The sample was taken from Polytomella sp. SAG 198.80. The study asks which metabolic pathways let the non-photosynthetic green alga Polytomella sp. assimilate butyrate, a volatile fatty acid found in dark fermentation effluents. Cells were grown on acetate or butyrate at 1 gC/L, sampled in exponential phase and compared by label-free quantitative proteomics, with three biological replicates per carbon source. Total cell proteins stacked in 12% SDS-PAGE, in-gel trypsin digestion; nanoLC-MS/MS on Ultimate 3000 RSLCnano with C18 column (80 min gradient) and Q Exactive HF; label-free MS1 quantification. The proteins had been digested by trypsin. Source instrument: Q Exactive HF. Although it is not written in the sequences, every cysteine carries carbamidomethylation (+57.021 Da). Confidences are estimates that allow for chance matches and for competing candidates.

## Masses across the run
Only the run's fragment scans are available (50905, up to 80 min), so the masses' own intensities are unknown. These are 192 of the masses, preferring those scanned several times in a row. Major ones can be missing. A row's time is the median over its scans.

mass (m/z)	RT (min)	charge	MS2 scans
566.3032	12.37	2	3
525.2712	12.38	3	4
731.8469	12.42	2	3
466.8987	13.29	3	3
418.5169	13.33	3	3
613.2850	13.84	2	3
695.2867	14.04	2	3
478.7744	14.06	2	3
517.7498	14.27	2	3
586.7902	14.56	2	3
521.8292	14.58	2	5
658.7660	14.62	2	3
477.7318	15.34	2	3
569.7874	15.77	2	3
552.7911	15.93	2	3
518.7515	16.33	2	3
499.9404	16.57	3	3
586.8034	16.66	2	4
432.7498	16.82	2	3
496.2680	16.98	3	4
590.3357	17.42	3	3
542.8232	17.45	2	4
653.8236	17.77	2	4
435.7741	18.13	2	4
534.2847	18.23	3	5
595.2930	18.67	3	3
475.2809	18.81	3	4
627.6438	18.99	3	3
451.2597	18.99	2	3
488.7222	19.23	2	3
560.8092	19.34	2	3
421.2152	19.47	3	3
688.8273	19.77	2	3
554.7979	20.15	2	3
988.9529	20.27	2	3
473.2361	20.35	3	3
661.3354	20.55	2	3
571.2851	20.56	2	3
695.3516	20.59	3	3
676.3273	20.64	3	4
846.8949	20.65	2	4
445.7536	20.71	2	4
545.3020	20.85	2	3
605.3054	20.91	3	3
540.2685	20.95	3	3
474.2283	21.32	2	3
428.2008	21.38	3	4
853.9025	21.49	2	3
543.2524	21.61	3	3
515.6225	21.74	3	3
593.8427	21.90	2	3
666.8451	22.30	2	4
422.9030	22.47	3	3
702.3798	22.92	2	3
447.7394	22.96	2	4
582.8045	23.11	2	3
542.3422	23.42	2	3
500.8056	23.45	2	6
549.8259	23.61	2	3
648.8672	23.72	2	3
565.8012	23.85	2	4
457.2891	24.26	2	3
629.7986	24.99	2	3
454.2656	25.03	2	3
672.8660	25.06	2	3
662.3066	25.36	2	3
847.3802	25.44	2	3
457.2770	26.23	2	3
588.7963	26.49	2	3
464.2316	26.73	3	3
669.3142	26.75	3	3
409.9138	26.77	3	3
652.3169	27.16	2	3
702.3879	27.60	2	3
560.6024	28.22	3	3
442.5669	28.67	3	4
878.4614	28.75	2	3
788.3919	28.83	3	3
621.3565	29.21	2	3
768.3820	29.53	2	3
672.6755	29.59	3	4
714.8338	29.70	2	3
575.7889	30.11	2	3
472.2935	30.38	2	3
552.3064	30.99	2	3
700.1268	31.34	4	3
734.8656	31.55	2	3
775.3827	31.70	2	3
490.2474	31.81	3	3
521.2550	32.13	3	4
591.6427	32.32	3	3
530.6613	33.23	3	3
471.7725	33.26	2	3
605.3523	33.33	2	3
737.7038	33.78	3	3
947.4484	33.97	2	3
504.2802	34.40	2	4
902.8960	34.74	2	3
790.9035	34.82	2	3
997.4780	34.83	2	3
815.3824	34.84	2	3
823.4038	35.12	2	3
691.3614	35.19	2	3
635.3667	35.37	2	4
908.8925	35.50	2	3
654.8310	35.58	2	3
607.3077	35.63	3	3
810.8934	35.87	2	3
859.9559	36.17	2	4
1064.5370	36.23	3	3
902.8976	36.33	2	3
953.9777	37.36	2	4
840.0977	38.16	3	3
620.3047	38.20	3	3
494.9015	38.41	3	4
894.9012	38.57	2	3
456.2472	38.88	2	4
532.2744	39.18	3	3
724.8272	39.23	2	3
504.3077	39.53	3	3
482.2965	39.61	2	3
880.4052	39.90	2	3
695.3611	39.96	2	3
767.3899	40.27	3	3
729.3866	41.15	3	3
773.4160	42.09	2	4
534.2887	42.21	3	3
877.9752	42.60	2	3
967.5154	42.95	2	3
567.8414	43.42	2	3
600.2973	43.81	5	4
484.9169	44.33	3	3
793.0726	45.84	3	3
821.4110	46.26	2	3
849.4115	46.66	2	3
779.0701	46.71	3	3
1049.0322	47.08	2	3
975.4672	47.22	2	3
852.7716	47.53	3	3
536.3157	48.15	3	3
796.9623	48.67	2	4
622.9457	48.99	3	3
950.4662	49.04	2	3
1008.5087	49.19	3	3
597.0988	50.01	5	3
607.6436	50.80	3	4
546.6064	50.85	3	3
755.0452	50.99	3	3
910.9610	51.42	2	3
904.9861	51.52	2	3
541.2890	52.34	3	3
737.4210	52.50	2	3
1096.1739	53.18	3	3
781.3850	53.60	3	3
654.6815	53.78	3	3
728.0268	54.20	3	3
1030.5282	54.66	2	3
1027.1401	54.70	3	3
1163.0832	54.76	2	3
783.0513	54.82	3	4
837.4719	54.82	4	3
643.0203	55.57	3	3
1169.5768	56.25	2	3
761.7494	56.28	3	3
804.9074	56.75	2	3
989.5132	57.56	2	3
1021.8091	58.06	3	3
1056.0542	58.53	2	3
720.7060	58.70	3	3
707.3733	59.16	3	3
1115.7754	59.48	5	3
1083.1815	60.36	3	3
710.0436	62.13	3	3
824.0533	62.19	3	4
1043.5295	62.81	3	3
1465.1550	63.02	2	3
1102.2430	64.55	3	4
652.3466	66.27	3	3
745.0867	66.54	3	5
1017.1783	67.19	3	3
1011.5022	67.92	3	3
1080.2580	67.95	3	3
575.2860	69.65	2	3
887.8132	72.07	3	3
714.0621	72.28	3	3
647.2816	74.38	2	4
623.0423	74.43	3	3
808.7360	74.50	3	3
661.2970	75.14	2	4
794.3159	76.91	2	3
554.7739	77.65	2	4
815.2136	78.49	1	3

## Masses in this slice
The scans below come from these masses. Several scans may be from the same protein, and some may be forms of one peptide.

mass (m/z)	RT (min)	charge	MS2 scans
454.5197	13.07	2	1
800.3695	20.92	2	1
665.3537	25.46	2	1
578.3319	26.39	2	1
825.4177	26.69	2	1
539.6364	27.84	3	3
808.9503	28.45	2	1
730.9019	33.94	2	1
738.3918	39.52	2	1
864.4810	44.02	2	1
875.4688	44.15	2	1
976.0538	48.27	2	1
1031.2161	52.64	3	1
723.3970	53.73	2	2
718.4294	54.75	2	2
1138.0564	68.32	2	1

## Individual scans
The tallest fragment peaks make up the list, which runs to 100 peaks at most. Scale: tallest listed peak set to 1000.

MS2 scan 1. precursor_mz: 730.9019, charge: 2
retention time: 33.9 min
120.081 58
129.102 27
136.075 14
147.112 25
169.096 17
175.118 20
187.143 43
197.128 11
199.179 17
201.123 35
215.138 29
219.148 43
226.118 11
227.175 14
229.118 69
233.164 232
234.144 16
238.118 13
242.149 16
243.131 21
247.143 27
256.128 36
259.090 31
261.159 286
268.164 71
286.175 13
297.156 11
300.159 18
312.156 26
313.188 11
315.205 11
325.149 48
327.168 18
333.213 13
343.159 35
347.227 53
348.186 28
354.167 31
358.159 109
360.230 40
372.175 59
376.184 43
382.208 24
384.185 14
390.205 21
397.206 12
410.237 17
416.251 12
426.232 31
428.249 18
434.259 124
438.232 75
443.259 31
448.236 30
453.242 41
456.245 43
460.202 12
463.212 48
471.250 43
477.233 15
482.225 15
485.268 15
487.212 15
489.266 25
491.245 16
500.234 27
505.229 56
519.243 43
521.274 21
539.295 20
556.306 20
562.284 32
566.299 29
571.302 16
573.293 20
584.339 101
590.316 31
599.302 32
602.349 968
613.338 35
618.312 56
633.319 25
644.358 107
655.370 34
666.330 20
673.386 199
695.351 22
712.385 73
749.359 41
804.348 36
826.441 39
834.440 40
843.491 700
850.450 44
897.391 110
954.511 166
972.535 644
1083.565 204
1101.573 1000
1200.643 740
Proposed sequence: IFVEELGAPASSIK
Probability correct: 99%
Peaks accounted for:
* 1101.573 = y11
* 602.349 = y6
* 1200.643 = y12
* 843.491 = y9
* 972.535 = y10
* 261.159 = b2
* 233.164 = a2
* 1083.565 = y11-18
* 673.386 = y7
* 434.259 = y4
* 358.159 = internal VEE
* 584.339 = y6-18
* 229.118 = internal VE
* 372.175 = internal EEL
* 120.081 = F immonium
* 505.229 = internal FVEE
* 618.312 = b5
* 347.227 = y3
* 376.184 = internal FVE
* 456.245 = internal PASSI
* 219.148 = internal FV-28
* 360.230 = b3
* 256.128 = internal PAS
* 201.123 = internal SI
* 343.159 = internal PASS
* 655.370 = y7-18
* 354.167 = internal EEL-18
* 259.090 = internal EE
* 590.316 = a5
* 215.138 = internal EL-28
* 129.102 = y1-18
* 247.143 = internal FV
* 147.112 = y1
* 489.266 = b4
* 243.131 = internal EL
* 169.096 = internal AP
* 242.149 = internal LGA
* 238.118 = internal PAS-18
* 416.251 = y4-18
* 226.118 = internal GAP
* 297.156 = internal GAPA

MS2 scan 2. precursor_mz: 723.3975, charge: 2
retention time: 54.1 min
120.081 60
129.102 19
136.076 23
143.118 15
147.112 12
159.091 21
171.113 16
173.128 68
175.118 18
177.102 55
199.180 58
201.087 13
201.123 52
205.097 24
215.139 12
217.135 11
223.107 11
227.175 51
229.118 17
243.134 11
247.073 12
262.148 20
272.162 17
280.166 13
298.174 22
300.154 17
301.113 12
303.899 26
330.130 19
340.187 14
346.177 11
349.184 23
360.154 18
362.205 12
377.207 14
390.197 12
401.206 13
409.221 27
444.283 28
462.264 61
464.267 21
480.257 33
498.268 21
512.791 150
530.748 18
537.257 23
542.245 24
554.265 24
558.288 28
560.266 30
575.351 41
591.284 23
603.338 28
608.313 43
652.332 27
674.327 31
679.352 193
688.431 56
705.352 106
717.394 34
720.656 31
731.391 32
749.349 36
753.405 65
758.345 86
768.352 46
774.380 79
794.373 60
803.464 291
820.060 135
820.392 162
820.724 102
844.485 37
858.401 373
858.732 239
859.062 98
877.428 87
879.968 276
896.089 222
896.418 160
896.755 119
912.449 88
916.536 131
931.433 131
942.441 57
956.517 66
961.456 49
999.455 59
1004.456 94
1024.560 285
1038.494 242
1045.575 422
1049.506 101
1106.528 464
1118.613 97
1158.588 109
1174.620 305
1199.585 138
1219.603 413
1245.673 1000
Proposed sequence: TVAEEIDLLISSR
Probability correct: 99%
Peaks accounted for:
* 1245.673 = y11
* 1045.575 = y9
* 1174.620 = y10
* 803.464 = y7
* 916.536 = y8
* 758.345 = b7
* 173.128 = a2
* 462.264 = y4
* 688.431 = y6
* 201.123 = b2
* 575.351 = y5
* 349.184 = y3
* 262.148 = y2
* 330.130 = internal AEE
* 175.118 = y1
* 272.162 = b3
* 300.154 = internal VAE
* 401.206 = b4

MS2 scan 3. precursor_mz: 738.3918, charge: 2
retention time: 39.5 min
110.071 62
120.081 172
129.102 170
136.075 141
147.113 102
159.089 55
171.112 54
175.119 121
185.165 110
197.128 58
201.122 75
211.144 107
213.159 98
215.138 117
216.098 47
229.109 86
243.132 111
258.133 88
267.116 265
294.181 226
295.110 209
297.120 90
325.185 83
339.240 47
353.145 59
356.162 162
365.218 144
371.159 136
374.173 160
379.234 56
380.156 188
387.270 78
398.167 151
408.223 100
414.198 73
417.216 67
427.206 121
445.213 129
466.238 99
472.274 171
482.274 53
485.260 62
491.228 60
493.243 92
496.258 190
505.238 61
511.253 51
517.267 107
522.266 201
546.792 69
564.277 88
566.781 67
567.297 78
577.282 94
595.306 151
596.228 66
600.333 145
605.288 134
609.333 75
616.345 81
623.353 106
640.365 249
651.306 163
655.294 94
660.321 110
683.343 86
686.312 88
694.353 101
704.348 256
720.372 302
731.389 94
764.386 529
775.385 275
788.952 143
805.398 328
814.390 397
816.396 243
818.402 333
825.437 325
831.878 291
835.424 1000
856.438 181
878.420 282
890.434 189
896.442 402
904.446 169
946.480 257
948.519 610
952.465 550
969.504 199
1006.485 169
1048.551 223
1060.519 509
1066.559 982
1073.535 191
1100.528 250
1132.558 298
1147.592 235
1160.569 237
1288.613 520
Proposed sequence: QANTLIALENNFK
Probability correct: 99%
Peaks accounted for:
* 835.424 = y7
* 948.519 = y8
* 764.386 = y6
* 818.402 = y7-17
* 294.181 = y2
* 522.266 = y4
* 120.081 = F immonium
* 129.102 = y1-18
* 651.306 = y5
* 398.167 = b4-17
* 623.353 = b6-18
* 147.113 = y1
* 408.223 = y3
* 297.120 = b3-17
* 505.238 = y4-17
* 511.253 = b5-17

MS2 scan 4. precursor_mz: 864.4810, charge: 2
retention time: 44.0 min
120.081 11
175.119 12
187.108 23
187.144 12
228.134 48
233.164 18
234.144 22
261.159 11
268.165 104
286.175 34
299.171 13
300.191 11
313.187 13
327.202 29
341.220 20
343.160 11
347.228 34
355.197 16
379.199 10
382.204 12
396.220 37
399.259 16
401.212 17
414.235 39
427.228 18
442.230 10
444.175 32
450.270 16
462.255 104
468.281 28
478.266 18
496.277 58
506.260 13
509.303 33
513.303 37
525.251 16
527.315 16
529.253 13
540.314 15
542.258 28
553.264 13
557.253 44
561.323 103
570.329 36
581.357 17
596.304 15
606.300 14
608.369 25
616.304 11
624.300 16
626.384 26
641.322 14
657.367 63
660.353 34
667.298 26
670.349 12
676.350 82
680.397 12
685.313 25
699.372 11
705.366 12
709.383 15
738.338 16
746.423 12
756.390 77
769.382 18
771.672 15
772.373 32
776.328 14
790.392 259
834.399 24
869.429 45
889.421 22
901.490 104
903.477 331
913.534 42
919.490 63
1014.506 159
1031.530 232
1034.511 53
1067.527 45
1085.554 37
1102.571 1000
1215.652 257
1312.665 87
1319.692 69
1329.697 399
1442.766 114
Proposed sequence: VSVLNIAQINDVDLSK
Probability correct: 99%
Peaks accounted for:
* 1102.571 = y10
* 1329.697 = y12
* 903.477 = y8
* 790.392 = y7
* 1215.652 = y11
* 1031.530 = y9
* 1014.506 = y9-17
* 462.255 = y4
* 268.165 = b3-18
* 561.323 = y5
* 1312.665 = y12-17
* 676.350 = y6
* 496.277 = b5-17
* 228.134 = internal LN
* 414.235 = internal SVLN
* 513.303 = b5
* 1085.554 = y10-17
* 286.175 = b3
* 347.228 = y3
* 444.175 = internal NDVD
* 327.202 = internal VLN
* 626.384 = b6
* 608.369 = b6-18
* 187.108 = b2
* 234.144 = y2
* 341.220 = internal LNI
* 427.228 = internal NIAQ
* 399.259 = b4
* 313.187 = internal IAQ
* 299.171 = internal NIA
* 680.397 = b7-17
* 300.191 = internal SVL
* 343.160 = internal IND
* 442.230 = internal INDV

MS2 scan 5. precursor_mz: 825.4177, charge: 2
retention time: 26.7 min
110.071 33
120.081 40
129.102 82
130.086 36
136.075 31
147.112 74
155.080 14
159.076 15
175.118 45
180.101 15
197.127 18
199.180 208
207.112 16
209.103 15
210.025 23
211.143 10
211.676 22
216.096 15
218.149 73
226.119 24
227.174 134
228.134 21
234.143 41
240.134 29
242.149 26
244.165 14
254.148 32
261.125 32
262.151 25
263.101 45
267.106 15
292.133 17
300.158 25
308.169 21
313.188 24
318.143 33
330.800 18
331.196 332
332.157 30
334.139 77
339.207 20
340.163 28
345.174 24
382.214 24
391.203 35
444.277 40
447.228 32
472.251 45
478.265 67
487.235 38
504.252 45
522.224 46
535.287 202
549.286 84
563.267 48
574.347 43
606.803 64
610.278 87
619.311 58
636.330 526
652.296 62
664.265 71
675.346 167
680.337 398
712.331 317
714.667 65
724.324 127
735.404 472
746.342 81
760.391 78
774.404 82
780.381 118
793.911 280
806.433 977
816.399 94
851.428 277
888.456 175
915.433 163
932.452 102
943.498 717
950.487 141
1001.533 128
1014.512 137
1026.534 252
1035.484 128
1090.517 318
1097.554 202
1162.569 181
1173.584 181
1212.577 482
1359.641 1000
Proposed sequence: LIFDAM[Oxidation]HAVTGPYAK
Probability correct: 99%
Peaks accounted for:
* 806.433 = y8
* 943.498 = y9
* 636.330 = y6
* 735.404 = y7
* 680.337 = y13-64^2
* 1090.517 = y10
* 712.331 = y13^2
* 1026.534 = y10-64
* 199.180 = a2
* 1097.554 = b10-18
* 535.287 = y5
* 915.433 = b8
* 1014.512 = b9
* 227.174 = b2
* 129.102 = y1-18
* 334.139 = internal FDA
* 147.112 = y1
* 218.149 = y2
* 478.265 = y4
* 619.311 = y6-17
* 472.251 = y9^2
* 263.101 = internal FD
* 120.081 = F immonium
* 130.086 = y1-17
* 318.143 = internal GPY
* 110.071 = H immonium
* 136.075 = Y immonium
* 332.157 = internal PYA
* 308.169 = internal HAV
* 209.103 = internal HA
* 159.076 = internal TG
* 155.080 = internal GP

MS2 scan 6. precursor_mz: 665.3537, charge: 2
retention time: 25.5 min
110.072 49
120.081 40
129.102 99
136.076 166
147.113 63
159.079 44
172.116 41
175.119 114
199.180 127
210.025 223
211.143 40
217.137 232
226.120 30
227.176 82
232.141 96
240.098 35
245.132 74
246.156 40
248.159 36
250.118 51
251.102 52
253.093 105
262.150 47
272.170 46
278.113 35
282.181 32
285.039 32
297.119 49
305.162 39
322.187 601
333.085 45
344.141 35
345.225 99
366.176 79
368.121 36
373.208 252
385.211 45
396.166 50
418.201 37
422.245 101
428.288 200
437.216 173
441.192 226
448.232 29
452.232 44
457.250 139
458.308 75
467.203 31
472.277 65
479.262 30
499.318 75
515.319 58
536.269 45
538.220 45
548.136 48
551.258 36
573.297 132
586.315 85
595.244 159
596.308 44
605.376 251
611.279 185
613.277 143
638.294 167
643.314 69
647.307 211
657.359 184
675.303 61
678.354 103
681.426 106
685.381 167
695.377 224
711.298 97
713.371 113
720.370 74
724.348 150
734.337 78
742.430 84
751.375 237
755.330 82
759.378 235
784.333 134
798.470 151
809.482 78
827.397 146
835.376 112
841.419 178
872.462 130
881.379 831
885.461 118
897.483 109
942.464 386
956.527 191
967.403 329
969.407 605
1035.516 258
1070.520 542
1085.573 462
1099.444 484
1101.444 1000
Proposed sequence: MLEGTIVNVPEK
Probability correct: 90%
Peaks accounted for:
* 1085.573 = y10
* 373.208 = y3
* 217.137 = a2
* 956.527 = y9
* 841.419 = b8-17
* 685.381 = y6
* 798.470 = y7
* 129.102 = y1-18
* 586.315 = y5
* 245.132 = b2
* 472.277 = y4
* 147.113 = y1
Looks chimeric with: EQGATYFLGDAR, charge 2, m/z 664.32; its peaks: y1 175.119, y2 246.156, y4 418.201, y6 678.354, y8 942.464, y10 1070.520

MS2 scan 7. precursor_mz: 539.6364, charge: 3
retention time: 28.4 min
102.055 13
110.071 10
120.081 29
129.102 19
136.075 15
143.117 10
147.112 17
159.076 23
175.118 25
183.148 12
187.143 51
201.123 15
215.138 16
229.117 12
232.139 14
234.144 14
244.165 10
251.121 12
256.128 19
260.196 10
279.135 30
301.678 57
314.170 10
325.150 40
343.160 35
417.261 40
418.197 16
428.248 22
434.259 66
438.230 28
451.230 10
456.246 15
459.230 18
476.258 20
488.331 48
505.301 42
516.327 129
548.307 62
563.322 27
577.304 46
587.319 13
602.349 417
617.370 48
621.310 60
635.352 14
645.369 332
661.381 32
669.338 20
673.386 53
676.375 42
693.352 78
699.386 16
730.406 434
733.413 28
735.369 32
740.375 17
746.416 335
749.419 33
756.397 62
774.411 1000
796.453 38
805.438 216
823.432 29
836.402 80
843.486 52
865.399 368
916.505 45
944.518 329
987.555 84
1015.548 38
Compared with scan 1, the neutral mass is about 156.10 Da heavier. Shared peaks include scan 1's y1, y4, y6, y7 and y9. Moved by the same mass: scan 1's b2 to 417.261 (b3 here), b3 to 516.327 (b4 here), b4 to 645.369 (b5 here), b5 to 774.411 (b6 here).
Proposed sequence: RIFVEELGAPASSIK
Probability correct: 99%
Peaks accounted for:
* 774.411 = b6
* 730.406 = y8
* 602.349 = y6
* 746.416 = a6
* 645.369 = b5
* 944.518 = b8
* 516.327 = b4
* 987.555 = a9
* 434.259 = y4
* 756.397 = b6-18
* 301.678 = y6^2
* 673.386 = y7
* 843.486 = y9
* 617.370 = a5
* 488.331 = a4
* 505.301 = y5
* 417.261 = b3
* 1015.548 = b9
* 343.160 = internal PASS
* 120.081 = F immonium
* 159.076 = internal AS
* 256.128 = internal PAS
* 129.102 = y1-18
* 147.112 = y1
* 456.246 = internal PASSI
* 201.123 = internal SI
* 102.055 = E immonium
* 229.117 = internal VE
* 260.196 = y2

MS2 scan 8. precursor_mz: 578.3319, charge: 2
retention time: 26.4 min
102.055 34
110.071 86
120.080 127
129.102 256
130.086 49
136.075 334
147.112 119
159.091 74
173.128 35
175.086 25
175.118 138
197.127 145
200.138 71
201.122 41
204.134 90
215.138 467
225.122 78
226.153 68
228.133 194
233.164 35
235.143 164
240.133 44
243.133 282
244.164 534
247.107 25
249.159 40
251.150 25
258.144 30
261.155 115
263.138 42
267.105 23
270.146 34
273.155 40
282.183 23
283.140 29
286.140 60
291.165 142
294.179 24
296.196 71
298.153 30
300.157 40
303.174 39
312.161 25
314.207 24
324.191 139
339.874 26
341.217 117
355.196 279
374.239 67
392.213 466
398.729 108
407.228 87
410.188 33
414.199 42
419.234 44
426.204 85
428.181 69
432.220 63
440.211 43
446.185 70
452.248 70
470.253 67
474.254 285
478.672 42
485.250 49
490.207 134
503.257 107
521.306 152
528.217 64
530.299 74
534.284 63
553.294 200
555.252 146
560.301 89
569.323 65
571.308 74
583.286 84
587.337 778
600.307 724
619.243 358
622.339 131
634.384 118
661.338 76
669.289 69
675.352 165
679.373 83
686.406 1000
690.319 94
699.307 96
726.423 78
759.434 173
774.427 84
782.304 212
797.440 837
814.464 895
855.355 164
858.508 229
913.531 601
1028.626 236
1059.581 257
Proposed sequence: ELVQVLTEPK
Probability correct: 99%
Peaks accounted for:
* 686.406 = y6
* 814.464 = y7
* 797.440 = y7-17
* 587.337 = y5
* 913.531 = y8
* 244.164 = y2
* 215.138 = a2
* 474.254 = y4
* 243.133 = b2
* 355.196 = y3-18
* 129.102 = y1-18
* 228.133 = internal VQ
* 324.191 = b3-18
* 147.112 = y1
* 341.217 = internal LVQ
* 398.729 = y7-18^2
* 225.122 = b2-18
* 200.138 = internal VQ-28
* 452.248 = b4-18
* 226.153 = y2-18
* 569.323 = b5
* 130.086 = y1-17
* 102.055 = a1
* 314.207 = a3

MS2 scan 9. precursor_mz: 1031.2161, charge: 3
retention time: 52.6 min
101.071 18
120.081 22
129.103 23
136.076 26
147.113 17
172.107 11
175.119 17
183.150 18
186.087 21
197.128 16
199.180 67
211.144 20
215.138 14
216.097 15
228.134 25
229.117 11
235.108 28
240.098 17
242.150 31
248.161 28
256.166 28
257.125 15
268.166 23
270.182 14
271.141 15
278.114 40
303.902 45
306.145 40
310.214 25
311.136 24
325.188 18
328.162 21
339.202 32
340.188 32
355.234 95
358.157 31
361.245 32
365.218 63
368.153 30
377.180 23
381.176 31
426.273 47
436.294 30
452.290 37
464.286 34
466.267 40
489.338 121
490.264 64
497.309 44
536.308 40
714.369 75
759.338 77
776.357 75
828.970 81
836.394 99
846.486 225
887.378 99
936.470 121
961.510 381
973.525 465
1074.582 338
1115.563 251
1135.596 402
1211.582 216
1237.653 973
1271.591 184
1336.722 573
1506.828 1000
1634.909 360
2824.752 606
Proposed sequence: LLQAANYNLEQAQQGIVYIDEIDKITK
Probability correct: 99%
Peaks accounted for:
* 1506.828 = y13
* 1237.653 = y10
* 1336.722 = y11
* 961.510 = y8
* 1634.909 = y14
* 846.486 = y7
* 489.338 = y4
* 355.234 = b3
* 199.180 = a2
* 426.273 = b4
* 497.309 = b5
* 278.114 = internal NY
* 361.245 = y3
* 242.150 = internal LQ
* 248.161 = y2
* 136.076 = Y immonium
* 228.134 = internal NL
* 129.103 = y1-18
* 186.087 = internal AN
* 328.162 = internal QAQ
* 101.071 = Q immonium
* 147.113 = y1
* 197.128 = internal IT-18
* 257.125 = internal QQ
* 271.141 = internal QAA
* 270.182 = internal GIV
* 215.138 = internal IT
* 229.117 = internal ID

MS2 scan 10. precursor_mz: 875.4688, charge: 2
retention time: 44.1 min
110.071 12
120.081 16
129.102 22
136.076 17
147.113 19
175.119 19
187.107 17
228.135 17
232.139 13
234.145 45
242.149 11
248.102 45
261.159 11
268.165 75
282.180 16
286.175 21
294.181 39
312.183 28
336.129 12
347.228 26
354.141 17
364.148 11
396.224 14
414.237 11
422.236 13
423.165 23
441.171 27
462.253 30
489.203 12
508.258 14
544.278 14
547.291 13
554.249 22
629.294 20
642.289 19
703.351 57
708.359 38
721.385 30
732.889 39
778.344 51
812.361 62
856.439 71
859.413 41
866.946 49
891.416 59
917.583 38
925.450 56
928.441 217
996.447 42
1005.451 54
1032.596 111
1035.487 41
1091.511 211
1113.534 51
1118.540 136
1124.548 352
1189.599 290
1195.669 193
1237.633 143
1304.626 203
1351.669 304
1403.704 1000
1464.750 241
Relative to scan 4, this peptide measures about 21.98 Da heavier. Shared peaks include that scan's b2, b3, y2, y3 and y4. Moved by the same mass: that scan's y7 to 812.361, y8 to 925.450, y10 to 1124.548, y11 to 1237.633, y12 to 1351.669.
Proposed sequence: VSVLNIAQINDVDLSK + a sodium ion in place of a proton (+21.982 Da) (site open)
Probability correct: 90%
Peaks accounted for:
* 1403.704 = b13
* 1124.548 = y10
* 1351.669 = y12
* 1189.599 = b11
* 1464.750 = y13
* 1237.633 = y11
* 268.165 = b3-18
* 812.361 = y7
* 925.450 = y8
* 866.946 = p-17^2
* 234.145 = y2
* 1035.487 = y9-18
* 732.889 = y13^2
* 462.253 = y4
* 347.228 = y3
* 129.102 = y1-18
* 286.175 = b3
* 147.113 = y1
* 228.135 = internal LN
* 187.107 = b2
* 242.149 = internal QI

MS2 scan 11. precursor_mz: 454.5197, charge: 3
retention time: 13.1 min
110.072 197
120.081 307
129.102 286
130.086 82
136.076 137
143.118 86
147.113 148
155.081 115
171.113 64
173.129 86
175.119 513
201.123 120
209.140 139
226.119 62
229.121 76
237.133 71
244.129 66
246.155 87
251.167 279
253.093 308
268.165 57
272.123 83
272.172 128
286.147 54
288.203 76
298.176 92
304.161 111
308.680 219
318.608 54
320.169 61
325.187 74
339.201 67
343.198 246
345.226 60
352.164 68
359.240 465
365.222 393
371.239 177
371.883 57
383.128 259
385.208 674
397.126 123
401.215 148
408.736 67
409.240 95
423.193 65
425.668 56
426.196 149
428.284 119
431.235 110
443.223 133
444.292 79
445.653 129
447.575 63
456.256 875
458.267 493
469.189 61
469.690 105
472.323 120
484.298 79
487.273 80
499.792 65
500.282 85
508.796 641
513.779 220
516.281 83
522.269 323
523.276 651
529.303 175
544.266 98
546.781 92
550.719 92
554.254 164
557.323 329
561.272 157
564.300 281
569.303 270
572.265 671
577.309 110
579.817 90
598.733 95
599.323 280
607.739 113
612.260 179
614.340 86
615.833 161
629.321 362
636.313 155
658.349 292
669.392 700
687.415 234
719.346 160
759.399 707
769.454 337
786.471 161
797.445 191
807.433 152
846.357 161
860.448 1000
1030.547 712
Proposed sequence: FNYSGGEPAPER with a calcium ion in place of two protons (+37.947 Da) (unlocalised)
Probability correct: 40%
Peaks accounted for:
* 175.119 = y1
* 120.081 = F immonium
* 569.303 = y5
* 401.215 = y3
* 136.076 = Y immonium
* 607.739 = y11^2
* 304.161 = y2
* 598.733 = y11-18^2
* 550.719 = y10^2
* 469.189 = y9^2
* 425.668 = y8^2
* 286.147 = y2-18

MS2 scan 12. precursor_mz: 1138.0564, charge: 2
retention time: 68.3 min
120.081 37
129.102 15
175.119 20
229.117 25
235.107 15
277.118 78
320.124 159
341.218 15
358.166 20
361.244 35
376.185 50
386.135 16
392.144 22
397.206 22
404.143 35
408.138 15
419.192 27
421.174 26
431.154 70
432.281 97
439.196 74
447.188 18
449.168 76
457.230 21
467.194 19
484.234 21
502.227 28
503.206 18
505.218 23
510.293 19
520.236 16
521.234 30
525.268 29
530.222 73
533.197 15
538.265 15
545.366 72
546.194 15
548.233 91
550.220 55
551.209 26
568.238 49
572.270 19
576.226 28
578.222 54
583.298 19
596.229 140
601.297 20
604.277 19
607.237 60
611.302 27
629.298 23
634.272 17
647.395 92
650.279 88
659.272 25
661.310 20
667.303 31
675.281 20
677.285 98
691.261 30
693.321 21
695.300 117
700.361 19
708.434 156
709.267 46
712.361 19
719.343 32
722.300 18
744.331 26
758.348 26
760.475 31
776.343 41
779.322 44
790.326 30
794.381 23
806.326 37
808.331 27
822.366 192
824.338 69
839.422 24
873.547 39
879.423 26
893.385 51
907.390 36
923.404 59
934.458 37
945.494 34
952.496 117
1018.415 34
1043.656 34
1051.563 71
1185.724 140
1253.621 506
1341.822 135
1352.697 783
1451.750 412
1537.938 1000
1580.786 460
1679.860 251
Proposed sequence: FGDFEVEVVDSVEDYLATLK
Probability correct: 99%
Peaks accounted for:
* 1352.697 = y12
* 1253.621 = y11
* 1580.786 = y14
* 1451.750 = y13
* 1679.860 = y15
* 320.124 = b3
* 708.434 = y6
* 596.229 = b5
* 695.300 = b6
* 952.496 = y8
* 677.285 = b6-18
* 432.281 = y4
* 277.118 = internal FE
* 449.168 = internal GDFE
* 439.196 = a4
* 545.366 = y5
* 1051.563 = y9
* 824.338 = b7
* 923.404 = b8
* 578.222 = b5-18
* 376.185 = internal FEV
* 568.238 = a5
* 806.326 = b7-18
* 120.081 = F immonium
* 361.244 = y3
* 667.303 = a6
* 229.117 = internal EV
* 392.144 = internal DFE
* 457.230 = internal EVEV
* 467.194 = b4
* 408.138 = internal EDY
* 129.102 = y1-18

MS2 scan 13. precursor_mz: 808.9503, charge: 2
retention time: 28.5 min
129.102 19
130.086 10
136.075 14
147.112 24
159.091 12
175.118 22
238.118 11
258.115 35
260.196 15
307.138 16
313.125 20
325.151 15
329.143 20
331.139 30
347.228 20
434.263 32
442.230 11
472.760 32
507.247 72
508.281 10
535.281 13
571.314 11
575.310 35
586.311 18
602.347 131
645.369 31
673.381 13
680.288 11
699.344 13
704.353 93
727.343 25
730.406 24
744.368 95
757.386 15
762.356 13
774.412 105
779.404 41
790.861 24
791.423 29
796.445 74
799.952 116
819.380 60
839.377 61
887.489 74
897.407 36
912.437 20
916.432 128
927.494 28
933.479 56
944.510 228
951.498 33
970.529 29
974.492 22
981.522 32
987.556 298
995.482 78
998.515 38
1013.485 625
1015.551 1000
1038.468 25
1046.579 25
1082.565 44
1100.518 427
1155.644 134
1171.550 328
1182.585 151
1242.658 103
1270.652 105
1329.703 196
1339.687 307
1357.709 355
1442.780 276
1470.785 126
The same neutral mass as scan 7, in a different charge state and at about the same time. Shared peaks include scan 7's b8, b9, y1, y2, y4, y6, y7 and y8.
Proposed sequence: RIFVEELGAPASSIK
Probability correct: 99%
Peaks accounted for:
* 1015.551 = b9
* 1357.709 = b13
* 1339.687 = b13-18
* 987.556 = a9
* 1442.780 = y14-18
* 944.510 = b8
* 1329.703 = y13-18
* 602.347 = y6
* 1470.785 = b14
* 799.952 = p-18^2
* 774.412 = b6
* 887.489 = b7
* 998.515 = b9-17
* 434.263 = y4
* 472.760 = b8^2
* 645.369 = b5
* 927.494 = b8-17
* 730.406 = y8
* 147.112 = y1
* 347.228 = y3
* 129.102 = y1-18
* 757.386 = b6-17
* 260.196 = y2
* 673.381 = y7
* 508.281 = b9^2
* 130.086 = y1-17

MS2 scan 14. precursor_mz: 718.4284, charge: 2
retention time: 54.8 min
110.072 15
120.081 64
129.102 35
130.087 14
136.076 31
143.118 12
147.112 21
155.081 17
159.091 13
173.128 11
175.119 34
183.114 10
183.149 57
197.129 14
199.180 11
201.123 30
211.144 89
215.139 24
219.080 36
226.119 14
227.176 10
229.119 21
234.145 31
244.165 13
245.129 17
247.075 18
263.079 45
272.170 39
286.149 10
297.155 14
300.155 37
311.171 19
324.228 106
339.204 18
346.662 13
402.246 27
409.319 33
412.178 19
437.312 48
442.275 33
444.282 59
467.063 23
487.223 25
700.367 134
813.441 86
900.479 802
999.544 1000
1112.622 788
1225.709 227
Proposed sequence: LPIIVSLEELGPR
Probability correct: 99%
Peaks accounted for:
* 999.544 = y9
* 900.479 = y8
* 1112.622 = y10
* 1225.709 = y11
* 700.367 = y6
* 324.228 = b3
* 211.144 = b2
* 813.441 = y7
* 183.149 = a2
* 437.312 = b4
* 272.170 = y2
* 300.155 = internal ELG
* 175.119 = y1
* 442.275 = y4
* 409.319 = a4
* 201.123 = internal SL
* 155.081 = internal GP
* 199.180 = internal II-28
* 173.128 = internal SL-28
* 227.176 = internal II
* 183.114 = internal SL-18

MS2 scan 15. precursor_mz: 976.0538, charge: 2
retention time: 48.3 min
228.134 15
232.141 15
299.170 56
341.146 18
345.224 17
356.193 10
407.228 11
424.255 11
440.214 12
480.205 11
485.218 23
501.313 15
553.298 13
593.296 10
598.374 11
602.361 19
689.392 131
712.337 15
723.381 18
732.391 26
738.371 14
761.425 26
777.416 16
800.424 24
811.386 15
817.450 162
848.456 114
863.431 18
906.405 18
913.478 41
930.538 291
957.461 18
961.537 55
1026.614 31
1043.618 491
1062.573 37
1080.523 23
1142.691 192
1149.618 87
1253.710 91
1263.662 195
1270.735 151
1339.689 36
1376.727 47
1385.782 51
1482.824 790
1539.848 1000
Proposed sequence: ALNLGPDQVLLQSTGVIGR
Probability correct: 99%
Peaks accounted for:
* 1539.848 = y15
* 1482.824 = y14
* 1043.618 = y10
* 930.538 = y9
* 1142.691 = y11
* 817.450 = y8
* 1270.735 = y12
* 689.392 = y7
* 1253.710 = y12-17
* 299.170 = b3
* 1385.782 = y13
* 761.425 = y15-18^2
* 800.424 = y8-17
* 602.361 = y6
* 341.146 = internal PDQ
* 345.224 = y3
* 501.313 = y5
* 228.134 = internal LN
* 232.141 = y2
* 553.298 = internal PDQVL
* 440.214 = internal PDQV

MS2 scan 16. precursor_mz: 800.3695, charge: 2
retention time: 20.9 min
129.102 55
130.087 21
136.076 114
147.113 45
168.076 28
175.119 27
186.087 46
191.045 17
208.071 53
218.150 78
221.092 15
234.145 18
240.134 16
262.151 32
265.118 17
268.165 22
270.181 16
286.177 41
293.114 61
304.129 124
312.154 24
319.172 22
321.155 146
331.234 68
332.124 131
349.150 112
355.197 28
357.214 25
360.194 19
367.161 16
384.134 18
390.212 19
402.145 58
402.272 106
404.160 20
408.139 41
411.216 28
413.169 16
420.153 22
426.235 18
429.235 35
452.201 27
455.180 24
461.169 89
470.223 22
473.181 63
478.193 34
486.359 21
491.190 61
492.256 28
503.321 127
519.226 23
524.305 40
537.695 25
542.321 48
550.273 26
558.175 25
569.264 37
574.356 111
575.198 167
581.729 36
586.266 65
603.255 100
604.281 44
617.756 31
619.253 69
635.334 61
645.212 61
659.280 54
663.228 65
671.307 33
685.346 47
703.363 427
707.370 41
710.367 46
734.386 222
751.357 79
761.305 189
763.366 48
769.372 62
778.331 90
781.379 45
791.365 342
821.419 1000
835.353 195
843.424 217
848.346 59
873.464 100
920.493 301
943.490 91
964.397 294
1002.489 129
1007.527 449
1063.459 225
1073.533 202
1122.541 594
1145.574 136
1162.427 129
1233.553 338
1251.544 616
Proposed sequence: QGYEDSVSCATALAK
Probability correct: 99%
Peaks accounted for:
* 821.419 = y8
* 1122.541 = y11
* 1007.527 = y10
* 791.365 = p-18^2
* 920.493 = y9
* 734.386 = y7
* 761.305 = b7-18
* 321.155 = a3
* 332.124 = b3-17
* 503.321 = y5
* 136.076 = Y immonium
* 349.150 = b3
* 574.356 = y6
* 402.272 = y4
* 461.169 = b4-17
* 218.150 = y2
* 331.234 = y3
* 663.228 = b6-17
* 293.114 = internal YE
* 848.346 = b8-18
* 129.102 = y1-18
* 186.087 = b2
* 147.113 = y1
* 286.177 = internal TAL
* 408.139 = internal YED
* 478.193 = b4
* 168.076 = b2-18
* 411.216 = y8^2
* 357.214 = internal ATAL
* 268.165 = internal TAL-18
* 420.153 = internal SCAT
* 130.087 = y1-17
* 404.160 = internal CATA
* 265.118 = internal YE-28
* 221.092 = internal GY

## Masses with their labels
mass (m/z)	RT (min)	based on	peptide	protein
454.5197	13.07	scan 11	FNYSGGEPAPER, carrying a calcium ion in place of two protons (+37.947 Da) at an undetermined site (only a guess)	Phosphoglucomutase (A6XGS3), if the peptide is right
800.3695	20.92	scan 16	QGYEDSVSCATALAK	Arginine biosynthesis protein (A6XGV4)
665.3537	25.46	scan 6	MLEGTIVNVPEK	Clp ATPase C-terminal domain-containing protein (A0A7S0VM34)
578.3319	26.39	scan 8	ELVQVLTEPK	Clp ATPase C-terminal domain-containing protein (A0A7S0VM34)
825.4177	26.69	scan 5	LIFDAM[Oxidation]HAVTGPYAK	Phosphoglucomutase (A6XGS3)
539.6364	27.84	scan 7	RIFVEELGAPASSIK	Phosphoglucomutase (A6XGS3)
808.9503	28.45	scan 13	RIFVEELGAPASSIK	Phosphoglucomutase (A6XGS3)
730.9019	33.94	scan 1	IFVEELGAPASSIK	Phosphoglucomutase (A6XGS3)
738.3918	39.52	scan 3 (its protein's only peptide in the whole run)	QANTLIALENNFK	rRNA adenine N(6)-methyltransferase (A0A7S0YCY7) (rests on one peptide)
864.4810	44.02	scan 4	VSVLNIAQINDVDLSK	Phosphoglucomutase (A6XGS3)
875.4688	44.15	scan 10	VSVLNIAQINDVDLSK and a sodium ion in place of a proton (+21.982 Da), position not fixed by the fragments	Phosphoglucomutase (A6XGS3)
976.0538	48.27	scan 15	ALNLGPDQVLLQSTGVIGR	Arginine biosynthesis protein (A6XGV4)
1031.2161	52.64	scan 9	LLQAANYNLEQAQQGIVYIDEIDKITK	Clp ATPase C-terminal domain-containing protein (A0A7S0VM34)
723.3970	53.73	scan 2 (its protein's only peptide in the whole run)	TVAEEIDLLISSR	Uncharacterized protein (A0A7S0UWH9) (rests on one peptide)
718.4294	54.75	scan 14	LPIIVSLEELGPR	Clp ATPase C-terminal domain-containing protein (A0A7S0VM34)
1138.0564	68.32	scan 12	FGDFEVEVVDSVEDYLATLK	Phosphoglucomutase (A6XGS3)

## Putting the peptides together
- Scans 1, 4, 5, 7, 10, 12 and 13: 5 peptides of Phosphoglucomutase (A6XGS3, Polytomella parva). These scans cover residues 45-60, 66-85 and 104-133 of its 167 residues. Scan 11 may belong here too.
- Scans 6, 8, 9 and 14: 4 peptides of Clp ATPase C-terminal domain-containing protein (PPAR00522_LOCUS21883, A0A7S0VM34, Polytomella parva). These scans cover residues 446-472, 496-507 and 659-681 of its 797 residues.
- Scans 15 and 16: 2 peptides of Arginine biosynthesis protein (A6XGV4, Polytomella parva). These scans cover residues 129-162 of its 200 residues.